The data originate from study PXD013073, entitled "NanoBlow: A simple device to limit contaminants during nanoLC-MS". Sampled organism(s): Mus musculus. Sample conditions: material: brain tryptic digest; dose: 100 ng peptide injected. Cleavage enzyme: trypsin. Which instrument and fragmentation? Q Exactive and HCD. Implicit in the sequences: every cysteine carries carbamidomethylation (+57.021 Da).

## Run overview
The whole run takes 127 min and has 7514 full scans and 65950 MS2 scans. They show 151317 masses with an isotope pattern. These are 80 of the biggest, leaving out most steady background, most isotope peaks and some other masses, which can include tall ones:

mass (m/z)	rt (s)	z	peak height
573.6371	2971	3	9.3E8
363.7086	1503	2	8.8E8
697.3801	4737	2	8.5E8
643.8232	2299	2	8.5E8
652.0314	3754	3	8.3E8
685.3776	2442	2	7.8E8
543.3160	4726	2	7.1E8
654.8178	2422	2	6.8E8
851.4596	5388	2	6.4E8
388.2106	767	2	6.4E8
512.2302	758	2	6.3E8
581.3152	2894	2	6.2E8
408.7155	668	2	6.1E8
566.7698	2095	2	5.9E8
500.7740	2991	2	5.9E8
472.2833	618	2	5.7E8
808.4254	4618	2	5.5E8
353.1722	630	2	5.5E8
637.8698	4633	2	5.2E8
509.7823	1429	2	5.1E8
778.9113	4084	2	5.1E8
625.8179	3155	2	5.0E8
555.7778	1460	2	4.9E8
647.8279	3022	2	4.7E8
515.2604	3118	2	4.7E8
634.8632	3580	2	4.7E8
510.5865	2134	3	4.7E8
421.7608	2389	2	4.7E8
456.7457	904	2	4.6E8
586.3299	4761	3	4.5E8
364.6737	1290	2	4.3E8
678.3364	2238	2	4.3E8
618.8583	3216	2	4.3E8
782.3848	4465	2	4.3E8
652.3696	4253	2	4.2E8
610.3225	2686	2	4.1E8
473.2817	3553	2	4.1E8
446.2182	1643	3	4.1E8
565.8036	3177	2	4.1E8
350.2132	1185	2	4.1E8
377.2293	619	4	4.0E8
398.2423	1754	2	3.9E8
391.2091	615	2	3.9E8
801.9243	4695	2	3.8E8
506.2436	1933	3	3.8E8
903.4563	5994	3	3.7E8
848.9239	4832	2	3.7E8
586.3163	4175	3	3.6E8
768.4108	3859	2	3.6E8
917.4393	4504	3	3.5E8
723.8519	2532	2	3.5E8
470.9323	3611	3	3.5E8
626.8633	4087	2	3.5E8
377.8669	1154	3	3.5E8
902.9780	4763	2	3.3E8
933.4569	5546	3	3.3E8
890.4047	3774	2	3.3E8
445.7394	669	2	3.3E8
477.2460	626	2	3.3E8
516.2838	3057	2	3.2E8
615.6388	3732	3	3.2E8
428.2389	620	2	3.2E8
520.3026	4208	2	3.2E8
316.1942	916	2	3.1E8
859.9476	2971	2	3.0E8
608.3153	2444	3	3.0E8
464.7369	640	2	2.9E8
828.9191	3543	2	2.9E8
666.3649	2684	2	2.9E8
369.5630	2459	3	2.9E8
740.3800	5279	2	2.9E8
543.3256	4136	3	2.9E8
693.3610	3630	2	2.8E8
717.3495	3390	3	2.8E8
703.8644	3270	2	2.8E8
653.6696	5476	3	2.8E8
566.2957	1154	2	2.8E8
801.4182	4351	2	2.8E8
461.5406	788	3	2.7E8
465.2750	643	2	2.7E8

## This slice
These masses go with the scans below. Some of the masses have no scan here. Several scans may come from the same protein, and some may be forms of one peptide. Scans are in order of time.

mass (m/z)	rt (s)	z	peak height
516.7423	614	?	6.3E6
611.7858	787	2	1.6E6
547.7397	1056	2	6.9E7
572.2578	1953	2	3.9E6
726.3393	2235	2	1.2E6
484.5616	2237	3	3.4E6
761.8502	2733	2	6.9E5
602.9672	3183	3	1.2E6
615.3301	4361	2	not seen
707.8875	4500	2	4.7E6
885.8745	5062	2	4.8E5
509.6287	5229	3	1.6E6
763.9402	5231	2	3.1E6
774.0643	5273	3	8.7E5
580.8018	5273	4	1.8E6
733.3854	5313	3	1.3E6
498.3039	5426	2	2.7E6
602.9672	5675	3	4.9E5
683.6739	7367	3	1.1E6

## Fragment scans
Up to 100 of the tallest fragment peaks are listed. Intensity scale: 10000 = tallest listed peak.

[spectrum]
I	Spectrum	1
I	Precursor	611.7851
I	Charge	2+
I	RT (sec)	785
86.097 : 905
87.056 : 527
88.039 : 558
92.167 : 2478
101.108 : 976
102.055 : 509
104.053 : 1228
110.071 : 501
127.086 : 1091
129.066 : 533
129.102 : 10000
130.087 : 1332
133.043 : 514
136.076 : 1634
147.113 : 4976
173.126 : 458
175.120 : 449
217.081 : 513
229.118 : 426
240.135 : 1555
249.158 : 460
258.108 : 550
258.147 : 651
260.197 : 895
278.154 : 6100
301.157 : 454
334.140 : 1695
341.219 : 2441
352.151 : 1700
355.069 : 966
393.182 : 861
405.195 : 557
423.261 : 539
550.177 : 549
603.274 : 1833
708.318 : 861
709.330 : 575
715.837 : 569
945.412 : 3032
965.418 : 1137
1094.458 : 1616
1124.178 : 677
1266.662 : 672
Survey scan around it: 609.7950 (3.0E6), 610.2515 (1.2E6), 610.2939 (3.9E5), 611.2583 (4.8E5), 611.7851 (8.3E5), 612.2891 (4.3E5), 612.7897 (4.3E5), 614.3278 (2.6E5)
Proposed sequence: KEQESEVDMK (99%)
Protein: NADH dehydrogenase [ubiquinone] iron-sulfur protein 8, mitochondrial (Ndufs8, Q8K3J1)
Annotated peaks: 88.039: imm D | 101.108: a1 | 102.055: imm E | 104.053: imm M | 129.102: y1-H2O | 130.087: y1-NH3 | 147.113: y1 | 217.081: int(ES) | 229.118: int(EV) | 240.135: b2-H2O | 258.108: int(EQ) | 258.147: b2 | 278.154: y2 | 393.182: y3 | 603.274: parent-NH3^2 | 708.318: y6 | 945.412: b8 | 965.418: y8 | 1094.458: y9

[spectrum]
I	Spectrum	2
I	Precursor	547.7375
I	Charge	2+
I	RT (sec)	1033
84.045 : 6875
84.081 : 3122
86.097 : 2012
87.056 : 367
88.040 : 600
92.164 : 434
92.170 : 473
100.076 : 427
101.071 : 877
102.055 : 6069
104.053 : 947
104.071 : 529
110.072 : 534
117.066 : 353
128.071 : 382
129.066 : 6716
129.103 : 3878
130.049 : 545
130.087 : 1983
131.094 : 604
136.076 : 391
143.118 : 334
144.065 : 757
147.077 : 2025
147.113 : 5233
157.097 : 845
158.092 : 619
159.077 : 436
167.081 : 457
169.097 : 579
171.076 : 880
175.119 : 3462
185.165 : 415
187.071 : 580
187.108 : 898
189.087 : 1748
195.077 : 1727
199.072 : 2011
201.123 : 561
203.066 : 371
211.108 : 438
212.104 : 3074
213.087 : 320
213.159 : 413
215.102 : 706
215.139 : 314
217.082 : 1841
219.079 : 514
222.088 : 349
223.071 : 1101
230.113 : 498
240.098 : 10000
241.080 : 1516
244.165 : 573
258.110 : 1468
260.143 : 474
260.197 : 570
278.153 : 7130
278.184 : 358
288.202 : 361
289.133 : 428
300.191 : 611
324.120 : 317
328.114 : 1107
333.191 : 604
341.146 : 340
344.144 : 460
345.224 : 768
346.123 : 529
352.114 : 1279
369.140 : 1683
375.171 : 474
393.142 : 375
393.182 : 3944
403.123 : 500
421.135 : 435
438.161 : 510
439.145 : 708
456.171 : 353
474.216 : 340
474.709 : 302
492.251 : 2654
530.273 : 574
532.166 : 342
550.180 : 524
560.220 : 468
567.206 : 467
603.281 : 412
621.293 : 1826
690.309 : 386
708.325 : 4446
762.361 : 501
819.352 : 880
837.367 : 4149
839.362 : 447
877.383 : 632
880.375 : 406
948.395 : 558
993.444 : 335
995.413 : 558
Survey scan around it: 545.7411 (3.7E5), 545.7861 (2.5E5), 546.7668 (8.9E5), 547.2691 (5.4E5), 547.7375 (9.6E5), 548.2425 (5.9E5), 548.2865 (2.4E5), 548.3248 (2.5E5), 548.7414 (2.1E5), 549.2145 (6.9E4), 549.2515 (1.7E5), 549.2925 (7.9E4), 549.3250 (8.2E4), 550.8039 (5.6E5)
Relative to scan 1, the neutral mass is about 128.10 Da lighter. Shared peaks include scan 1's y1, y2, y3 and y6.
Proposed sequence: EQESEVDMK (99%)
Protein: NADH dehydrogenase [ubiquinone] iron-sulfur protein 8, mitochondrial (Ndufs8, Q8K3J1)
Annotated peaks: 84.045: imm E-H2O | 84.081: imm K-NH3 | 88.040: imm D | 101.071: imm Q | 102.055: a1 | 104.053: imm M | 129.103: y1-H2O | 130.087: y1-NH3 | 147.113: y1 | 187.108: int(VD-CO) | 189.087: int(ES-CO) | 199.072: int(ES-H2O) | 215.102: int(VD) | 217.082: int(ES) | 230.113: a2 | 240.098: b2-H2O | 241.080: b2-NH3 | 258.110: b2 | 260.143: y2-H2O | 278.153: y2 | 328.114: int(ESE-H2O) | 344.144: int(EVD) | 346.123: int(ESE) | 369.140: b3-H2O | 375.171: y3-H2O | 393.182: y3 | 456.171: b4-H2O | 474.216: y8-H2O^2 | 474.709: y8-NH3^2 | 492.251: y4 | 603.281: y5-H2O | 621.293: y5 | 690.309: y6-H2O | 708.325: y6 | 819.352: y7-H2O | 837.367: y7 | 948.395: y8-NH3

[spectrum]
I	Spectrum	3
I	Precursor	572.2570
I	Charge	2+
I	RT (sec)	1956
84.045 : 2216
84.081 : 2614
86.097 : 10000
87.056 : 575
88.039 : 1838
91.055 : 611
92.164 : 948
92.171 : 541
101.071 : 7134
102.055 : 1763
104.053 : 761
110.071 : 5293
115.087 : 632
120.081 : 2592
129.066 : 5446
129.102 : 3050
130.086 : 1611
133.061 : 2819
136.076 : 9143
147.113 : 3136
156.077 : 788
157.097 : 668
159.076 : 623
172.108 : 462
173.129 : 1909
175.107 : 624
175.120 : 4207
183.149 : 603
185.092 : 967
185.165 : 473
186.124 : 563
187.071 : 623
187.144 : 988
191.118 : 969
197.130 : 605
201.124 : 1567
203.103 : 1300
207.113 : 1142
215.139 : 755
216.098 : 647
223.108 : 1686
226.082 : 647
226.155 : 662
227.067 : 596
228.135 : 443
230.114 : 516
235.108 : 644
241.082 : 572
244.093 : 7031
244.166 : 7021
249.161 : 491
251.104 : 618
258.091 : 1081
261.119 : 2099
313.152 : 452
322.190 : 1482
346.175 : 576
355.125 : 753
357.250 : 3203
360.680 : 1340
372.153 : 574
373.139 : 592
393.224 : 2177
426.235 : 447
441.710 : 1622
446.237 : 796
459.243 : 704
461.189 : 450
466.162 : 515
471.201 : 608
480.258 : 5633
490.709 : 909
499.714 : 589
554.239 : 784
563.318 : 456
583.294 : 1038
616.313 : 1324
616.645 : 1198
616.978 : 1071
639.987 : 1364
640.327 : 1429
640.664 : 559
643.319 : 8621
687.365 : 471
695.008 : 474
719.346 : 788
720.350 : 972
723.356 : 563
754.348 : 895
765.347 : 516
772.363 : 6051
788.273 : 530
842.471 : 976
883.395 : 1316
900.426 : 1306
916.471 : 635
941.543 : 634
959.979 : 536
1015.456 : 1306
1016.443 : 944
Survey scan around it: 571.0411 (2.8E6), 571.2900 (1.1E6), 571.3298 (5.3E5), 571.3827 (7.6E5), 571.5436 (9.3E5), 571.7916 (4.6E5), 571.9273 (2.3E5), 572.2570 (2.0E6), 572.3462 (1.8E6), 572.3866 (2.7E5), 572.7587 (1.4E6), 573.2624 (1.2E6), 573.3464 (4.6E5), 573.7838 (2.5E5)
Proposed sequence: GADQEYSAFR (99%)
Protein: Glutamate receptor 2 (Gria2, P23819)
Annotated peaks: 84.045: imm E-H2O | 88.039: imm D | 101.071: a2 | 102.055: imm E | 120.081: imm F | 129.066: b2 | 136.076: imm Y | 159.076: int(SA) | 175.120: y1 | 187.071: int(AD) | 216.098: a3 | 223.108: int(YS-CO) | 226.082: b3-H2O | 244.093: b3 | 251.104: int(YS) | 322.190: y2 | 355.125: b4-NH3 | 372.153: b4 | 373.139: int(DQE) | 393.224: y3 | 441.710: y7-H2O^2 | 480.258: y4 | 499.714: y8-NH3^2 | 643.319: y5 | 754.348: y6-H2O | 772.363: y6 | 883.395: y7-NH3 | 900.426: y7 | 1015.456: y8

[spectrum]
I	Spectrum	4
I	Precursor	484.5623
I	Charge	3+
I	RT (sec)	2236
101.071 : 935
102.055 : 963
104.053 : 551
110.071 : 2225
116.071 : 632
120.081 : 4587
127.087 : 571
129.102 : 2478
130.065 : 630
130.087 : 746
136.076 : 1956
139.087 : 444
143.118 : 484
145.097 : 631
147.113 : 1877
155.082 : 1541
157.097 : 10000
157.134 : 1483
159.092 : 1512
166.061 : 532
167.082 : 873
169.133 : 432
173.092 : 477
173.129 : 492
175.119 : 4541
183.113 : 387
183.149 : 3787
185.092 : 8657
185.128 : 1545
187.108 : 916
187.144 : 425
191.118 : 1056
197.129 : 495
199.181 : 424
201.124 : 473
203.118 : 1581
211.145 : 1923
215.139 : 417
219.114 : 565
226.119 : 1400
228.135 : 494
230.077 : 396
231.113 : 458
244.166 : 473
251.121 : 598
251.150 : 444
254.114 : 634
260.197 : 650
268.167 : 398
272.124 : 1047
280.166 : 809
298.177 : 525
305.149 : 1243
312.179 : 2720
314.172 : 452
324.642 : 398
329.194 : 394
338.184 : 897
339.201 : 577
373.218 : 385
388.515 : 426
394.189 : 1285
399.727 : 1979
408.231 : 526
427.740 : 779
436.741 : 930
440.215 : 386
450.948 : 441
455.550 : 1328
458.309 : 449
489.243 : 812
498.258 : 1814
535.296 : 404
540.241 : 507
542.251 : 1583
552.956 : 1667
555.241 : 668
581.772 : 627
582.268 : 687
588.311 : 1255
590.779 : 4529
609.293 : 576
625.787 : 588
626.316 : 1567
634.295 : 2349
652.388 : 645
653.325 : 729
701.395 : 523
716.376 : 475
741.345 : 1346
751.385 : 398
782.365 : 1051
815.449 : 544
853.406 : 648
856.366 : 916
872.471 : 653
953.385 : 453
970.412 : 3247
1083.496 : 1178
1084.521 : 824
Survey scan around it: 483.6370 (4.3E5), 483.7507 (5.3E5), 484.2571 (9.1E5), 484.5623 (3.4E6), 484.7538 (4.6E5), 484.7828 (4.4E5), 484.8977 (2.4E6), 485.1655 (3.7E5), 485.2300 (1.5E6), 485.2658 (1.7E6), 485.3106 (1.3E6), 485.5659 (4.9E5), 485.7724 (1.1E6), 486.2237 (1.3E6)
Proposed sequence: SPSPLNDDQWHR (99%)
Protein: Contactin-associated protein-like 2 (Cntnap2, Q9CPW0)
Annotated peaks: 101.071: imm Q | 110.071: imm H | 157.097: a2 | 159.092: imm W | 167.082: b2-H2O | 175.119: y1 | 183.149: int(PL-CO) | 185.092: b2 | 211.145: int(PL) | 228.135: int(LN) | 230.077: int(ND) | 254.114: b3-H2O | 272.124: b3 | 280.166: int(SPL-H2O) | 298.177: int(SPL) | 305.149: y4-NH3^2 | 312.179: y2 | 394.189: y9^3 | 440.215: int(PLND) | 455.550: y11^3 | 498.258: y3 | 542.251: y8^2 | 555.241: int(PLNDD) | 581.772: y9-H2O^2 | 582.268: y9-NH3^2 | 590.779: y9^2 | 609.293: y4-NH3 | 625.787: y10-NH3^2 | 626.316: y4 | 634.295: y10^2 | 741.345: y5 | 856.366: y6 | 953.385: y7-NH3 | 970.412: y7 | 1083.496: y8

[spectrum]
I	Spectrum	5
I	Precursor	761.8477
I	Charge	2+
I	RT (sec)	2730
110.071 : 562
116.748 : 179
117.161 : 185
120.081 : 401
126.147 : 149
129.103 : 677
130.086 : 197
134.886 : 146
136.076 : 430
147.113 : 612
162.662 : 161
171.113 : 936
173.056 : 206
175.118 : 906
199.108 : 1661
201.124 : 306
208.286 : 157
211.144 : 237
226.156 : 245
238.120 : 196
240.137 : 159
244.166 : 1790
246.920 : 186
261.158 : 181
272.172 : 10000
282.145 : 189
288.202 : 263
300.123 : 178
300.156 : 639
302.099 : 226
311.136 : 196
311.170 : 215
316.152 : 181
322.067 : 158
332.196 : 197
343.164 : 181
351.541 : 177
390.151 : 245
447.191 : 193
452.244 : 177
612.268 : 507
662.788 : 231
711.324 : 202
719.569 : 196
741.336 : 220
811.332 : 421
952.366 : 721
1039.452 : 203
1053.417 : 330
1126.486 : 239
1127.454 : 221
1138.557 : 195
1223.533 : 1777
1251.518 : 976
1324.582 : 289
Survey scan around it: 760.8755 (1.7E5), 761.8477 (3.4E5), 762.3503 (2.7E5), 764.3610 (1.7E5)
Proposed sequence: TPTPSDLYCTDPR (99%)
Protein: Apical junction component 1 homolog (Ajm1, A2AJA9)
Annotated peaks: 136.076: imm Y | 171.113: a2 | 175.118: y1 | 199.108: b2 | 272.172: y2 | 282.145: b3-H2O | 300.156: b3 | 316.152: int(SDL) | 612.268: y10^2 | 662.788: y11^2 | 711.324: y12^2 | 811.332: y6 | 1039.452: y8 | 1126.486: y9 | 1223.533: y10 | 1251.518: b11 | 1324.582: y11

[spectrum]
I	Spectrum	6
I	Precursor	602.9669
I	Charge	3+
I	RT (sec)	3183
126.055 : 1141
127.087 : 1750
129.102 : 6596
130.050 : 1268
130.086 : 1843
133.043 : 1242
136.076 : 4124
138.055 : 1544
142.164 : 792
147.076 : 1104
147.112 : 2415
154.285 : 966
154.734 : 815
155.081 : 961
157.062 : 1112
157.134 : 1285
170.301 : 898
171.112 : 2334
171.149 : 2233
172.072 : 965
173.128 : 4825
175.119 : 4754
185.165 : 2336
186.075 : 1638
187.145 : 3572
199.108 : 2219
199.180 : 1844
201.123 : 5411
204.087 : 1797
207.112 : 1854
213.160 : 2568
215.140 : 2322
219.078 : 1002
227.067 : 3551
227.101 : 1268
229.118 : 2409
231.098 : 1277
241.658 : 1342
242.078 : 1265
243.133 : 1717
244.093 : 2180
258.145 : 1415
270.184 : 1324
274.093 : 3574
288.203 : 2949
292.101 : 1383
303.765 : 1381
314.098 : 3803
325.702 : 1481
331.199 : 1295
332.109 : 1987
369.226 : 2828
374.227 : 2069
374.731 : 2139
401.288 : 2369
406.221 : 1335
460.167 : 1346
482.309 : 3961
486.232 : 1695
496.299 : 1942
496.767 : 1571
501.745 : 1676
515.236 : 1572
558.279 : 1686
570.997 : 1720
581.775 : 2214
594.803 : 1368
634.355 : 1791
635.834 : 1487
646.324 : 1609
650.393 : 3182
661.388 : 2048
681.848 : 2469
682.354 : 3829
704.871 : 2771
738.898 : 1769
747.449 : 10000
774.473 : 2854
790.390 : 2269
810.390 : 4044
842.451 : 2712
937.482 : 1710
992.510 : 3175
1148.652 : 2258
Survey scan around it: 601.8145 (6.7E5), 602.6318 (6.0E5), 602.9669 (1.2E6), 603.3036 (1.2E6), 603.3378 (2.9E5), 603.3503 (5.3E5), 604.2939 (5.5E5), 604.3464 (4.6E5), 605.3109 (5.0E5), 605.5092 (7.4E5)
Proposed sequence: (ac)-SDSLDNEEKPPAPPLR (99%)
Protein: Serine/threonine-protein kinase PAK 3 (Pak3, Q61036)
Annotated peaks: 130.050: b1 | 175.119: y1 | 227.067: b2-H2O | 241.658: y4^2 | 288.203: y2 | 314.098: b3-H2O | 325.702: y6^2 | 332.109: b3 | 374.227: y7^2 | 482.309: y4 | 650.393: y6 | 681.848: y12^2 | 682.354: y12^2 isotope | 747.449: y7

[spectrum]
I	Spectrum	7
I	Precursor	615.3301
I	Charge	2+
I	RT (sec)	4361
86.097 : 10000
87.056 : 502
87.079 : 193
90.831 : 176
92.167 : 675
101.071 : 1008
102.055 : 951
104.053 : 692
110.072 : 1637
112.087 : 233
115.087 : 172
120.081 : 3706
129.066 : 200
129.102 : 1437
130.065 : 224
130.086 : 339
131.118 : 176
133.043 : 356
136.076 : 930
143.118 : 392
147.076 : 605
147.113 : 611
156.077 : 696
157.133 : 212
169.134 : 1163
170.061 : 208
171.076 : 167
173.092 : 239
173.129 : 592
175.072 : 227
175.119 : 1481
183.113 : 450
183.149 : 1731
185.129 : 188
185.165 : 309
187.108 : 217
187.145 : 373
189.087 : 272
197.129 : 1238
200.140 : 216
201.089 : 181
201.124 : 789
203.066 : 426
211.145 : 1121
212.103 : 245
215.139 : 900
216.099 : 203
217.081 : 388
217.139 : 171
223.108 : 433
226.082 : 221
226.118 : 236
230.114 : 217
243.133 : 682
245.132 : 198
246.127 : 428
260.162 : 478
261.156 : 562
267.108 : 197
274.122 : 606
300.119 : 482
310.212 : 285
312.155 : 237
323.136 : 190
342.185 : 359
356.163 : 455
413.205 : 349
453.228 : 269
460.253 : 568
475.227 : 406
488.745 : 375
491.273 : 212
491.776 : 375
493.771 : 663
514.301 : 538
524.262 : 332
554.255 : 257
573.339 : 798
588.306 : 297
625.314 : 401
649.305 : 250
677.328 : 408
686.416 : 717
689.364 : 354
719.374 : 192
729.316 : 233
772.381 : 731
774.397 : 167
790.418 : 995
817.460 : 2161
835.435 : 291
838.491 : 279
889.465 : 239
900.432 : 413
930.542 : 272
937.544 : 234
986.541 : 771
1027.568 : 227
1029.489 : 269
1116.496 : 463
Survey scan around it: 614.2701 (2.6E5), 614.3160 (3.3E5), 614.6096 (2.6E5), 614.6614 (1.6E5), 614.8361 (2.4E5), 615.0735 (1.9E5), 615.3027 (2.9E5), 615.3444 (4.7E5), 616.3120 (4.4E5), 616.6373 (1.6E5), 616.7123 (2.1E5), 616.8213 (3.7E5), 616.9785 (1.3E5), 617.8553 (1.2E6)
Proposed sequence: SDPIMLLRER (85%)
Protein: Pyruvate dehydrogenase E1 component subunit alpha, testis-specific form, mitochondrial (Pdha2, P35487)
Annotated peaks: 86.097: imm L/I | 102.055: imm E | 104.053: imm M | 112.087: imm R-NH3 | 175.072: a2 | 175.119: y1 | 203.066: b2 | 300.119: b3 | 342.185: int(PIM) | 413.205: b4 | 460.253: y3 | 514.301: y8^2 | 573.339: y4 | 686.416: y5 | 817.460: y6 | 930.542: y7

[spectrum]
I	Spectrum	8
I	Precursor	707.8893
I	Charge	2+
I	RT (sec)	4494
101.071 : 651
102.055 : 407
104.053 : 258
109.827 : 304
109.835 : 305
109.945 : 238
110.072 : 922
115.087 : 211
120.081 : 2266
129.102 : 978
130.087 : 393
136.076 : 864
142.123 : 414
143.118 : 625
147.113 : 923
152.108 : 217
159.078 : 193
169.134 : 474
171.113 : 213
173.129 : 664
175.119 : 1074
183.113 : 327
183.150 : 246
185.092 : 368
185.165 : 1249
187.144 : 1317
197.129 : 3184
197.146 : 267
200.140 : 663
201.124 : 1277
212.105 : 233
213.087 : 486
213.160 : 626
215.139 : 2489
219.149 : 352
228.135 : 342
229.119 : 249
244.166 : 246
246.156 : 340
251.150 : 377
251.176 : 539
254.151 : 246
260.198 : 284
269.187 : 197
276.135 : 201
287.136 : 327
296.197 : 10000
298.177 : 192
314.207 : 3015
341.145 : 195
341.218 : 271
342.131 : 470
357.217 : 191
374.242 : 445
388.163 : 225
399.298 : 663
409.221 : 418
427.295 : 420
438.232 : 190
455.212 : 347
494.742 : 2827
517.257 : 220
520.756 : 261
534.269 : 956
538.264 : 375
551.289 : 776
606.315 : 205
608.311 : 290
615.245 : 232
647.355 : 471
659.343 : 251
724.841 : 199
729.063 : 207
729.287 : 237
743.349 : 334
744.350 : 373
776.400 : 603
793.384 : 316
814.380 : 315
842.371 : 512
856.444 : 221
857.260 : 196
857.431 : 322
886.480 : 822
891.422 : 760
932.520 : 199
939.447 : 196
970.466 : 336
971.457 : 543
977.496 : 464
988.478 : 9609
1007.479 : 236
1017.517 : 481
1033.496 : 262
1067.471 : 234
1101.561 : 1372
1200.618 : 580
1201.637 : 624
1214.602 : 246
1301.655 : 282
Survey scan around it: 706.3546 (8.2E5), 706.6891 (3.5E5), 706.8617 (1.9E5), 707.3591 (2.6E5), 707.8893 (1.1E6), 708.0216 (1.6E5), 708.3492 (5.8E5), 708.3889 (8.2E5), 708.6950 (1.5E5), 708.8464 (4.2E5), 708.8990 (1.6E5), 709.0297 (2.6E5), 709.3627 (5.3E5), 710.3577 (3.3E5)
Proposed sequence: LTVLPDELCNLK (99%)
Protein: Leucine-rich repeat-containing protein 57 (Lrrc57, Q9D1G5)
Annotated peaks: 102.055: imm E | 129.102: y1-H2O | 130.087: y1-NH3 | 147.113: y1 | 173.129: int(TV-CO) | 183.113: int(TV-H2O) | 185.092: int(PD-CO) | 185.165: int(VL-CO) | 187.144: a2 | 197.129: b2-H2O | 200.140: int(NL-CO) | 201.124: int(TV) | 213.087: int(PD) | 213.160: int(VL) | 215.139: b2 | 228.135: int(NL) | 260.198: y2 | 296.197: b3-H2O | 314.207: b3 | 342.131: int(PDE) | 357.217: y3-NH3 | 374.242: y3 | 388.163: int(LCN) | 399.298: a4 | 427.295: b4 | 455.212: int(LPDE) | 494.742: y8^2 | 534.269: y4 | 551.289: y9^2 | 615.245: int(PDELC) | 647.355: y5 | 729.287: int(PDELCN) | 776.400: y6 | 891.422: y7 | 970.466: y8-H2O | 971.457: y8-NH3 | 988.478: y8 | 1101.561: y9 | 1200.618: y10

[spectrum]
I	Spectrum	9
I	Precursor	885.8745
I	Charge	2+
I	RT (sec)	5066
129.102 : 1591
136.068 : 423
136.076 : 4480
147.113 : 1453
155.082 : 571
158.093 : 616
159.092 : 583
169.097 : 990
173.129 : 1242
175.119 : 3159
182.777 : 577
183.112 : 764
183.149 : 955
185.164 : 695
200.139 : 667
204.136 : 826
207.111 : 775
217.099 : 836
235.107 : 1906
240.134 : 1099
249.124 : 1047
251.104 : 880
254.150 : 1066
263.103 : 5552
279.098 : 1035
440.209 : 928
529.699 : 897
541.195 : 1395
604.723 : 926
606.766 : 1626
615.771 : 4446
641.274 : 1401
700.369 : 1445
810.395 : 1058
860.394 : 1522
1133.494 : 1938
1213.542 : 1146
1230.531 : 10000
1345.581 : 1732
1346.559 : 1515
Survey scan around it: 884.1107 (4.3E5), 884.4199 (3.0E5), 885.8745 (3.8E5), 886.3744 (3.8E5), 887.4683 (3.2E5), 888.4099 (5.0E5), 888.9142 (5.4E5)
Proposed sequence: FDYDPGTDEFFFDR (90%)
Protein: Voltage-gated potassium channel KCNC3 (Kcnc3, Q63959)
Annotated peaks: 136.076: imm Y | 155.082: int(PG) | 158.093: y1-NH3 | 175.119: y1 | 235.107: a2 | 251.104: int(DY-CO) | 263.103: b2 | 279.098: int(DY) | 541.195: b4 | 606.766: y10-H2O^2 | 615.771: y10^2 | 860.394: y6 | 1133.494: y9 | 1230.531: y10 | 1345.581: y11

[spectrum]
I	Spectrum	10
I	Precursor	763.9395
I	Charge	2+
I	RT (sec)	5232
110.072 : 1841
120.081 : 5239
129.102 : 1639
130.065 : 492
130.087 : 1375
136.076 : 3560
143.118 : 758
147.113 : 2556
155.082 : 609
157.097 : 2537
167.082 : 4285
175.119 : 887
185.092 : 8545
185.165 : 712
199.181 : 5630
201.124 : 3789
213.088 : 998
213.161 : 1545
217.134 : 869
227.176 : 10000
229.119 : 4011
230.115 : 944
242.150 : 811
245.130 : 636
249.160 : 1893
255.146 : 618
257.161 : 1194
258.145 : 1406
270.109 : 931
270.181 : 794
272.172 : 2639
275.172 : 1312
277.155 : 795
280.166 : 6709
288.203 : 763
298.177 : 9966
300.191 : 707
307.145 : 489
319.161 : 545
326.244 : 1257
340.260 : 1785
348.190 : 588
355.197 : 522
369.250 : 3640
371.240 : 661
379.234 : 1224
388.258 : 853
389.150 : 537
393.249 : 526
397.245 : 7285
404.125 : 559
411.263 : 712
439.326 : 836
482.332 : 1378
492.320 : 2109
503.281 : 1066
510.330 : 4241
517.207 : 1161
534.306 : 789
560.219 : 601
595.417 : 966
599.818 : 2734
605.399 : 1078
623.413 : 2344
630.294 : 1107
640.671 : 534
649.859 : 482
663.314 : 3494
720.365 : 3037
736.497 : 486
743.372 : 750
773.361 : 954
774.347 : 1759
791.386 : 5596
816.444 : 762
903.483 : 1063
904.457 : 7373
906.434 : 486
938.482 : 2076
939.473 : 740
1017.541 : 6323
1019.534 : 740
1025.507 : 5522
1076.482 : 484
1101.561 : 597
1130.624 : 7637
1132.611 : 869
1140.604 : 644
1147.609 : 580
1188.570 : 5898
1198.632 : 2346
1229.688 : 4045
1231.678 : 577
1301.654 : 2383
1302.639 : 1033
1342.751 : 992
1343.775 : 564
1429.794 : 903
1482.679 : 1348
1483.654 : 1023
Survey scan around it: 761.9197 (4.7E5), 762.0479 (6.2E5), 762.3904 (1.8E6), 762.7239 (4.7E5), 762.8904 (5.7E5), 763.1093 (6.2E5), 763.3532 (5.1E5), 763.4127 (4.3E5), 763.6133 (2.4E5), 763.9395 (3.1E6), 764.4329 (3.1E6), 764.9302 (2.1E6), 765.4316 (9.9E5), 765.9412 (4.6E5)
Proposed sequence: VTPVLACQDRVLR (90%)
Protein: BBSome complex member BBS7 (Bbs7, Q8K2G4)
Annotated peaks: 175.119: y1 | 201.124: b2 | 270.181: a3 | 280.166: b3-H2O | 288.203: y2 | 298.177: b3 | 369.250: a4 | 379.234: b4-H2O | 397.245: b4 | 404.125: int(CQD) | 411.263: int(TPVL) | 482.332: a5 | 492.320: b5-H2O | 510.330: b5 | 1017.541: y8 | 1130.624: y9 | 1229.688: y10
Probably co-isolated: LLIYSFAGEYVPR (2+, m/z 764.42): 227.176: b2 | 272.172: y2 | 340.260: b3 | 371.240: y3 | 534.306: y4 | 720.365: y6 | 938.482: y8 | 1025.507: y9 | 1188.570: y10 | 1301.654: y11

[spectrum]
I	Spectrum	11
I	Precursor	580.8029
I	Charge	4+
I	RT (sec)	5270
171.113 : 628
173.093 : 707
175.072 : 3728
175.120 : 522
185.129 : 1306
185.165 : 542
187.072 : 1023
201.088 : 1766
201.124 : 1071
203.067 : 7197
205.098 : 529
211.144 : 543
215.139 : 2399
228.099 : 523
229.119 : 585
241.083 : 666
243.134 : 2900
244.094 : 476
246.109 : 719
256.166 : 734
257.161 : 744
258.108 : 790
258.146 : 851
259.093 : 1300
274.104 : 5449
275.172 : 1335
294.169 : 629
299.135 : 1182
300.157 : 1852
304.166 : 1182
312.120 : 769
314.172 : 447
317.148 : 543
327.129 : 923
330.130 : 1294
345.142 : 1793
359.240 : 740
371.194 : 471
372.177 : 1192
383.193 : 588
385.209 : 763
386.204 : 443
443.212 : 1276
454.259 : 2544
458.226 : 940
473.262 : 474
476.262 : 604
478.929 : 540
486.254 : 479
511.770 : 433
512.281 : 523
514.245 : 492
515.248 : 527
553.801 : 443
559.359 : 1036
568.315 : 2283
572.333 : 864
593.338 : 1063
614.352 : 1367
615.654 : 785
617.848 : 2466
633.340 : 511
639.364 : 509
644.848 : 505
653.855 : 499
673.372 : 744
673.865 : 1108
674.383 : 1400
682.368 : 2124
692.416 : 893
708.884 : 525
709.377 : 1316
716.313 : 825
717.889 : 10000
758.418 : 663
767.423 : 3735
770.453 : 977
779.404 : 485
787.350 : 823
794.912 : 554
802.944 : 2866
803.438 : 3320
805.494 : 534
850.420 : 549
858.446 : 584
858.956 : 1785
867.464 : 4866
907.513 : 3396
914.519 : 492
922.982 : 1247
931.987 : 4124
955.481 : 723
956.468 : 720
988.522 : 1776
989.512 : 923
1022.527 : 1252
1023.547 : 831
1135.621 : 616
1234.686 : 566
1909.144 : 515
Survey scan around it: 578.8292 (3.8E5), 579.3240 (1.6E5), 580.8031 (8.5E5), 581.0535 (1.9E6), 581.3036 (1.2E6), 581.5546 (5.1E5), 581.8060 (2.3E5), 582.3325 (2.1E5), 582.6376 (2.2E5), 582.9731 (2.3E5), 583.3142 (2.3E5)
Proposed sequence: SDAALEEAVAEVLDHRPIEQK (99%)
Protein: Exopolyphosphatase PRUNE1 (Prune1, Q8BIW1)
Annotated peaks: 171.113: int(AV) | 173.093: int(EA-CO) | 175.072: a2 | 185.129: int(AL) | 187.072: int(DA) | 201.088: int(EA) | 201.124: int(EV-CO) | 203.067: b2 | 211.144: int(PI) | 215.139: int(LE-CO) | 229.119: int(EV) | 241.083: int(EE-H2O) | 243.134: int(LE) | 246.109: a3 | 256.166: int(AAL) | 257.161: y2-H2O | 258.108: int(EQ) | 258.146: y2-NH3 | 259.093: int(EE) | 274.104: b3 | 275.172: y2 | 294.169: int(HR) | 300.157: int(EAV) | 312.120: int(EEA-H2O) | 314.172: int(ALE) | 317.148: a4 | 327.129: b4-H2O | 330.130: int(EEA) | 345.142: b4 | 371.194: int(IEQ) | 372.177: int(LEE) | 385.209: int(AALE) | 386.204: y3-H2O | 443.212: int(ALEE) | 454.259: y7^2 | 458.226: b5 | 478.929: y12^3 | 511.770: y8^2 | 568.315: y9^2 | 614.352: y5 | 617.848: y10^2 | 673.372: y11-H2O^2 | 682.368: y11^2 | 708.884: y12-H2O^2 | 709.377: y12-NH3^2 | 716.313: b7 | 717.889: y12^2 | 758.418: y13-H2O^2 | 767.423: y13^2 | 770.453: y6 | 787.350: b8 | 802.944: y14^2 | 803.438: y14^2 isotope | 858.956: y15-NH3^2 | 867.464: y15^2 | 907.513: y7 | 922.982: y16-H2O^2 | 931.987: y16^2 | 988.522: y17^2 | 1135.621: y9 | 1234.686: y10

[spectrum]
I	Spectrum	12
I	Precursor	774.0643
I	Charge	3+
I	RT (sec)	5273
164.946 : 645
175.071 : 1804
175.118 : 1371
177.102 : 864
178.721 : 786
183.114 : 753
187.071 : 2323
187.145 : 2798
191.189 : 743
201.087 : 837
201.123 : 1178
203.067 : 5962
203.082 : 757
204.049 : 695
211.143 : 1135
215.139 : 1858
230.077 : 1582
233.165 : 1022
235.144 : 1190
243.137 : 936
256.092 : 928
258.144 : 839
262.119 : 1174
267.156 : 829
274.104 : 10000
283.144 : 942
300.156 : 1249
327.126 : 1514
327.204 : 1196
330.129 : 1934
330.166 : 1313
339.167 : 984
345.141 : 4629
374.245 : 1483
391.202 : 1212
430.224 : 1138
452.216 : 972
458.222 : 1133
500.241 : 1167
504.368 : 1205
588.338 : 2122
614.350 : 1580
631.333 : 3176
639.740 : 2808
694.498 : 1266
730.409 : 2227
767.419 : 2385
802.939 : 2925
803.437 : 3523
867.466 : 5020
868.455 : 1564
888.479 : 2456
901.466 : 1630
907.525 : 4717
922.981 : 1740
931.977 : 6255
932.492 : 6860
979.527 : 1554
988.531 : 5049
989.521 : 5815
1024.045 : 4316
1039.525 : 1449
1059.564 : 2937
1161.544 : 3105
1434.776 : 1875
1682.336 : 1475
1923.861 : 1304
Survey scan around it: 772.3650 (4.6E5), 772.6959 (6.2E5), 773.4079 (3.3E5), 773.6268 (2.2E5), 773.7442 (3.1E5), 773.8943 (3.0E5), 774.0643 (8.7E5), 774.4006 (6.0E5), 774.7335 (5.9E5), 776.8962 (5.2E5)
The same neutral mass as scan 11, in a different charge state and at about the same time. The peaks in common include scan 11's b5, y5, y7, y13^2, y14^2, y15^2, y16^2 and y17^2.
Proposed sequence: SDAALEEAVAEVLDHRPIEQK (99%)
Protein: Exopolyphosphatase PRUNE1 (Prune1, Q8BIW1)
Annotated peaks: 175.071: a2 | 187.071: int(DA) | 201.087: int(EA) | 203.067: b2 | 211.143: int(PI) | 256.092: b3-H2O | 258.144: y2-NH3 | 274.104: b3 | 300.156: int(EAV) | 327.126: b4-H2O | 330.129: int(EEA) | 345.141: b4 | 458.222: b5 | 614.350: y5 | 767.419: y13^2 | 802.939: y14^2 | 803.437: y14^2 isotope | 867.466: y15^2 | 907.525: y7 | 922.981: y16-H2O^2 | 931.977: y16^2 | 979.527: y17-H2O^2 | 988.531: y17^2 | 1024.045: y18^2 | 1059.564: y19^2 | 1434.776: y12

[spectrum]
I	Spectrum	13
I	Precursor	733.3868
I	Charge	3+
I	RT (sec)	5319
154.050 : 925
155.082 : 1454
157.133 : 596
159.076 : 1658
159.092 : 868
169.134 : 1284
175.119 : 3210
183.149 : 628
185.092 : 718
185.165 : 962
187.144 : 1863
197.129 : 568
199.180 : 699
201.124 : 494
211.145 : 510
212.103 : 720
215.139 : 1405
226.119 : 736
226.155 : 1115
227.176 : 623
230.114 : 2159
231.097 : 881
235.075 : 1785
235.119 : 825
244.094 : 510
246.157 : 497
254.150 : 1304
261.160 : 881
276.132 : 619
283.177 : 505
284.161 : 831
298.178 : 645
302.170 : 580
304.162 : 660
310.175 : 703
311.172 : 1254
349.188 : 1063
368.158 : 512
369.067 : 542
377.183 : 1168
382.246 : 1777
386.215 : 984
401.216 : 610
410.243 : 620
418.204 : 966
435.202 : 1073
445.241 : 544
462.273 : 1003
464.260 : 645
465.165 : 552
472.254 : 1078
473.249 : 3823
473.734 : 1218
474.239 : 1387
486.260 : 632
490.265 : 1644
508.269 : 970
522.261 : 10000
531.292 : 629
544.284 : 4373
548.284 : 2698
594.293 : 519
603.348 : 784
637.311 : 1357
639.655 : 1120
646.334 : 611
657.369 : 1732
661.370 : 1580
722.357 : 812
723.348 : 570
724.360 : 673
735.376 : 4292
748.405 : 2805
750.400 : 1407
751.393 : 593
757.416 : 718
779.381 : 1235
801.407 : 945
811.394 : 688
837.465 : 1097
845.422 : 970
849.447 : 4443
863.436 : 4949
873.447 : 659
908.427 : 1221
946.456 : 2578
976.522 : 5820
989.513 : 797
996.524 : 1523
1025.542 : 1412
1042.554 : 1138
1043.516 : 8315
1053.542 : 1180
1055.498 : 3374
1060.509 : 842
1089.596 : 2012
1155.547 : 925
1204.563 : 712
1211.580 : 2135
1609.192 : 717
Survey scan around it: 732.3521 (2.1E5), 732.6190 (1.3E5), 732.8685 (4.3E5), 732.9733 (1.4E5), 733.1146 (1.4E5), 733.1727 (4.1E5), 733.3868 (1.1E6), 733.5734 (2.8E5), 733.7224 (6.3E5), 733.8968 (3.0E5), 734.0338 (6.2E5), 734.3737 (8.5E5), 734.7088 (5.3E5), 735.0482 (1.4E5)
Proposed sequence: TLSLSGNQLGALPPQLCCLR (90%)
Protein: Leucine-rich repeat-containing protein 57 (Lrrc57, Q9D1G5)
Annotated peaks: 175.119: y1 | 187.144: a2 | 197.129: b2-H2O | 215.139: b2 | 284.161: b3-H2O | 302.170: b3 | 473.734: y7^2 | 474.239: y7^2 isotope | 522.261: y8^2 | 801.407: b8 | 946.456: y7 | 1025.542: b11-NH3 | 1042.554: b11 | 1043.516: y8

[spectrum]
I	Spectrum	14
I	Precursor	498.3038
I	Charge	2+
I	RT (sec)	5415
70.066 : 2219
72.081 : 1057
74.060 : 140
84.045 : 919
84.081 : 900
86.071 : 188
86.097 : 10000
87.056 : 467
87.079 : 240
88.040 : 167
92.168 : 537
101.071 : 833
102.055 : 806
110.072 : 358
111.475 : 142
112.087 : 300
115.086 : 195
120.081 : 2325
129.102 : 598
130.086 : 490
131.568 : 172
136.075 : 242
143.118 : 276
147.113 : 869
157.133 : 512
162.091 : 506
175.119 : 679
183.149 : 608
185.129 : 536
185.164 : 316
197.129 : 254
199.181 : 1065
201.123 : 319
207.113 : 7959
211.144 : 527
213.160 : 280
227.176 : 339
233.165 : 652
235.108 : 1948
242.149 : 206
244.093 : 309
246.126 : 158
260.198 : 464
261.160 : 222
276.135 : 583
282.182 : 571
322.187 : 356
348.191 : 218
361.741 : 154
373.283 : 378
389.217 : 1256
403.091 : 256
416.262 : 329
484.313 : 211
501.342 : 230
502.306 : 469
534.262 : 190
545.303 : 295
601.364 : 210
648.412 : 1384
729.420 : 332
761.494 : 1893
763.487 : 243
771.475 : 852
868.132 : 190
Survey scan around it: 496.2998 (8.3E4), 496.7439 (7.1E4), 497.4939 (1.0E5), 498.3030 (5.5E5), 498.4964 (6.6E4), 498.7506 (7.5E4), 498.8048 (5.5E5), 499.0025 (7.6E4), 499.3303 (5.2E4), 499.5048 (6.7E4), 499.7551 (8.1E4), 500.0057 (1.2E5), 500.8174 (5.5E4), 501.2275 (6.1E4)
Proposed sequence: SFLFQLLK (99%)
Protein: Cyclin-dependent kinase 5 (Cdk5, P49615)
Annotated peaks: 84.045: imm Q-NH3 | 84.081: imm K-NH3 | 86.097: imm L/I | 101.071: imm Q | 120.081: imm F | 129.102: y1-H2O | 130.086: y1-NH3 | 147.113: y1 | 199.181: int(LL-CO) | 207.113: a2 | 227.176: int(LL) | 233.165: int(FL-CO) | 235.108: b2 | 242.149: int(QL) | 260.198: y2 | 261.160: int(FL) | 276.135: int(FQ) | 348.191: b3 | 373.283: y3 | 389.217: int(LFQ) | 484.313: y4-NH3 | 501.342: y4 | 502.306: int(LFQL) | 648.412: y5 | 761.494: y6

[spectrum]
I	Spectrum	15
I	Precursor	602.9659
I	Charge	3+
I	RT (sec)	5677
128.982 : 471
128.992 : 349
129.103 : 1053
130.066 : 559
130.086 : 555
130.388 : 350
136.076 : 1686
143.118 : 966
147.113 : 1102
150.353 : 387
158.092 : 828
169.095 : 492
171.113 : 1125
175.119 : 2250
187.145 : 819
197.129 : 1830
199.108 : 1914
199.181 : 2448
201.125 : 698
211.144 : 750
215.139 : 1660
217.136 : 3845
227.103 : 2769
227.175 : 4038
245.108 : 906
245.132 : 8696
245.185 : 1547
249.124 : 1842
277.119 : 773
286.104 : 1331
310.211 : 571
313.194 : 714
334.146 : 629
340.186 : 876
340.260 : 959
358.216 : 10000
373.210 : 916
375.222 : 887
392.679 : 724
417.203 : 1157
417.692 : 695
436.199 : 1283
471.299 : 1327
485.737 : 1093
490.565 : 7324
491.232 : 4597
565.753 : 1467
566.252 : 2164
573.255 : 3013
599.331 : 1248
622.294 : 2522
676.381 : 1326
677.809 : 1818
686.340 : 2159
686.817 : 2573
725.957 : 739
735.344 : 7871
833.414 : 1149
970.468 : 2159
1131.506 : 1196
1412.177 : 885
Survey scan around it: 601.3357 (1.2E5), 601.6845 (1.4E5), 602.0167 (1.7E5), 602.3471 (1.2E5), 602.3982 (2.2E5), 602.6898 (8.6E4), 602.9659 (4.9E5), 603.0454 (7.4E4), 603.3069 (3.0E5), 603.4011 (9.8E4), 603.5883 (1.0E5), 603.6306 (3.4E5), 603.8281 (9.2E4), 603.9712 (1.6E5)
Proposed sequence: (pyro)-QLLPEICHFLHTCR (99%)
Protein: Neurofibromin (Nf1, Q04690)
Annotated peaks: 158.092: y1-NH3 | 175.119: y1 | 197.129: a2 | 310.211: a3 | 340.186: int(LPE) | 417.203: y6^2 | 436.199: y3 | 485.737: y7^2 | 490.565: y11^3 | 565.753: y8^2 | 573.255: y4 | 622.294: y9^2 | 677.809: y10-H2O^2 | 686.340: y5 | 686.817: y10^2 | 735.344: y11^2 | 833.414: y6 | 970.468: y7

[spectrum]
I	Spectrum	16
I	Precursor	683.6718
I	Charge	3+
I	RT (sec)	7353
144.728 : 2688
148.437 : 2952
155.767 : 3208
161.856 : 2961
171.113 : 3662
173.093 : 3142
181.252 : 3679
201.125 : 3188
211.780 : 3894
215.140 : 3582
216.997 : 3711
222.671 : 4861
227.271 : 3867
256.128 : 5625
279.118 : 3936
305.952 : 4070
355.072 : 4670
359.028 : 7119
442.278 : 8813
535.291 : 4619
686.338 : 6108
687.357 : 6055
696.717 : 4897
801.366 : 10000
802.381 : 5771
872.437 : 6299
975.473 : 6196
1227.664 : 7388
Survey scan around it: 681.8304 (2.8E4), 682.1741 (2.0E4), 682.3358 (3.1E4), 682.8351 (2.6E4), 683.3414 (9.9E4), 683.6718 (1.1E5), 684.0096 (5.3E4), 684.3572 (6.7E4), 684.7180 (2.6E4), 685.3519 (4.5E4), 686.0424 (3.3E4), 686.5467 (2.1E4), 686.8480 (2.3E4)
Proposed sequence: ISFVTEDFAAQEGHFPPR isolated at M+1 (55%)
Protein: Cyclic nucleotide-binding domain-containing protein 2 (Cnbd2, Q9D5U8), if the peptide is right
Annotated peaks: 201.125: b2 | 686.338: y12^2 | 801.366: y14^2

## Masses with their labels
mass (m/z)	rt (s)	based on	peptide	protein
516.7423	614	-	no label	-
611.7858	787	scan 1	KEQESEVDMK	Ndufs8
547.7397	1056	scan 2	EQESEVDMK	Ndufs8
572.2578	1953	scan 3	GADQEYSAFR	Gria2
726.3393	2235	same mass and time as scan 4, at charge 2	SPSPLNDDQWHR	Cntnap2
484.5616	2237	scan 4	SPSPLNDDQWHR	Cntnap2
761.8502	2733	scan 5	TPTPSDLYCTDPR	Ajm1
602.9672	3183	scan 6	(ac)-SDSLDNEEKPPAPPLR	Pak3
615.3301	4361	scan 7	SDPIMLLRER	Pdha2
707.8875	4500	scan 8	LTVLPDELCNLK	Lrrc57
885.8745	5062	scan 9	FDYDPGTDEFFFDR	Kcnc3
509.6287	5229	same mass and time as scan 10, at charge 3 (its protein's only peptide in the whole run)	VTPVLACQDRVLR	Bbs7 (rests on one peptide)
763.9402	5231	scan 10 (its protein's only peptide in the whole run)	VTPVLACQDRVLR	Bbs7 (rests on one peptide)
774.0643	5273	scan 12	SDAALEEAVAEVLDHRPIEQK	Prune1
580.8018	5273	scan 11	SDAALEEAVAEVLDHRPIEQK	Prune1
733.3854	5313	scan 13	TLSLSGNQLGALPPQLCCLR	Lrrc57
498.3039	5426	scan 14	SFLFQLLK	Cdk5
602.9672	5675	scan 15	(pyro)-QLLPEICHFLHTCR	Nf1
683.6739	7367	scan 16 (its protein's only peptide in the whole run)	ISFVTEDFAAQEGHFPPR isolated at M+1 (uncertain)	Cnbd2, if the peptide is right (rests on one peptide)

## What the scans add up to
- Scans 1 and 2: 2 peptides of NADH dehydrogenase [ubiquinone] iron-sulfur protein 8, mitochondrial (Ndufs8, Q8K3J1). These scans cover residues 42-51 of its 212 residues.
- Scans 8 and 13: 2 peptides of Leucine-rich repeat-containing protein 57 (Lrrc57, Q9D1G5). These scans cover residues 74-85 and 112-131 of its 239 residues.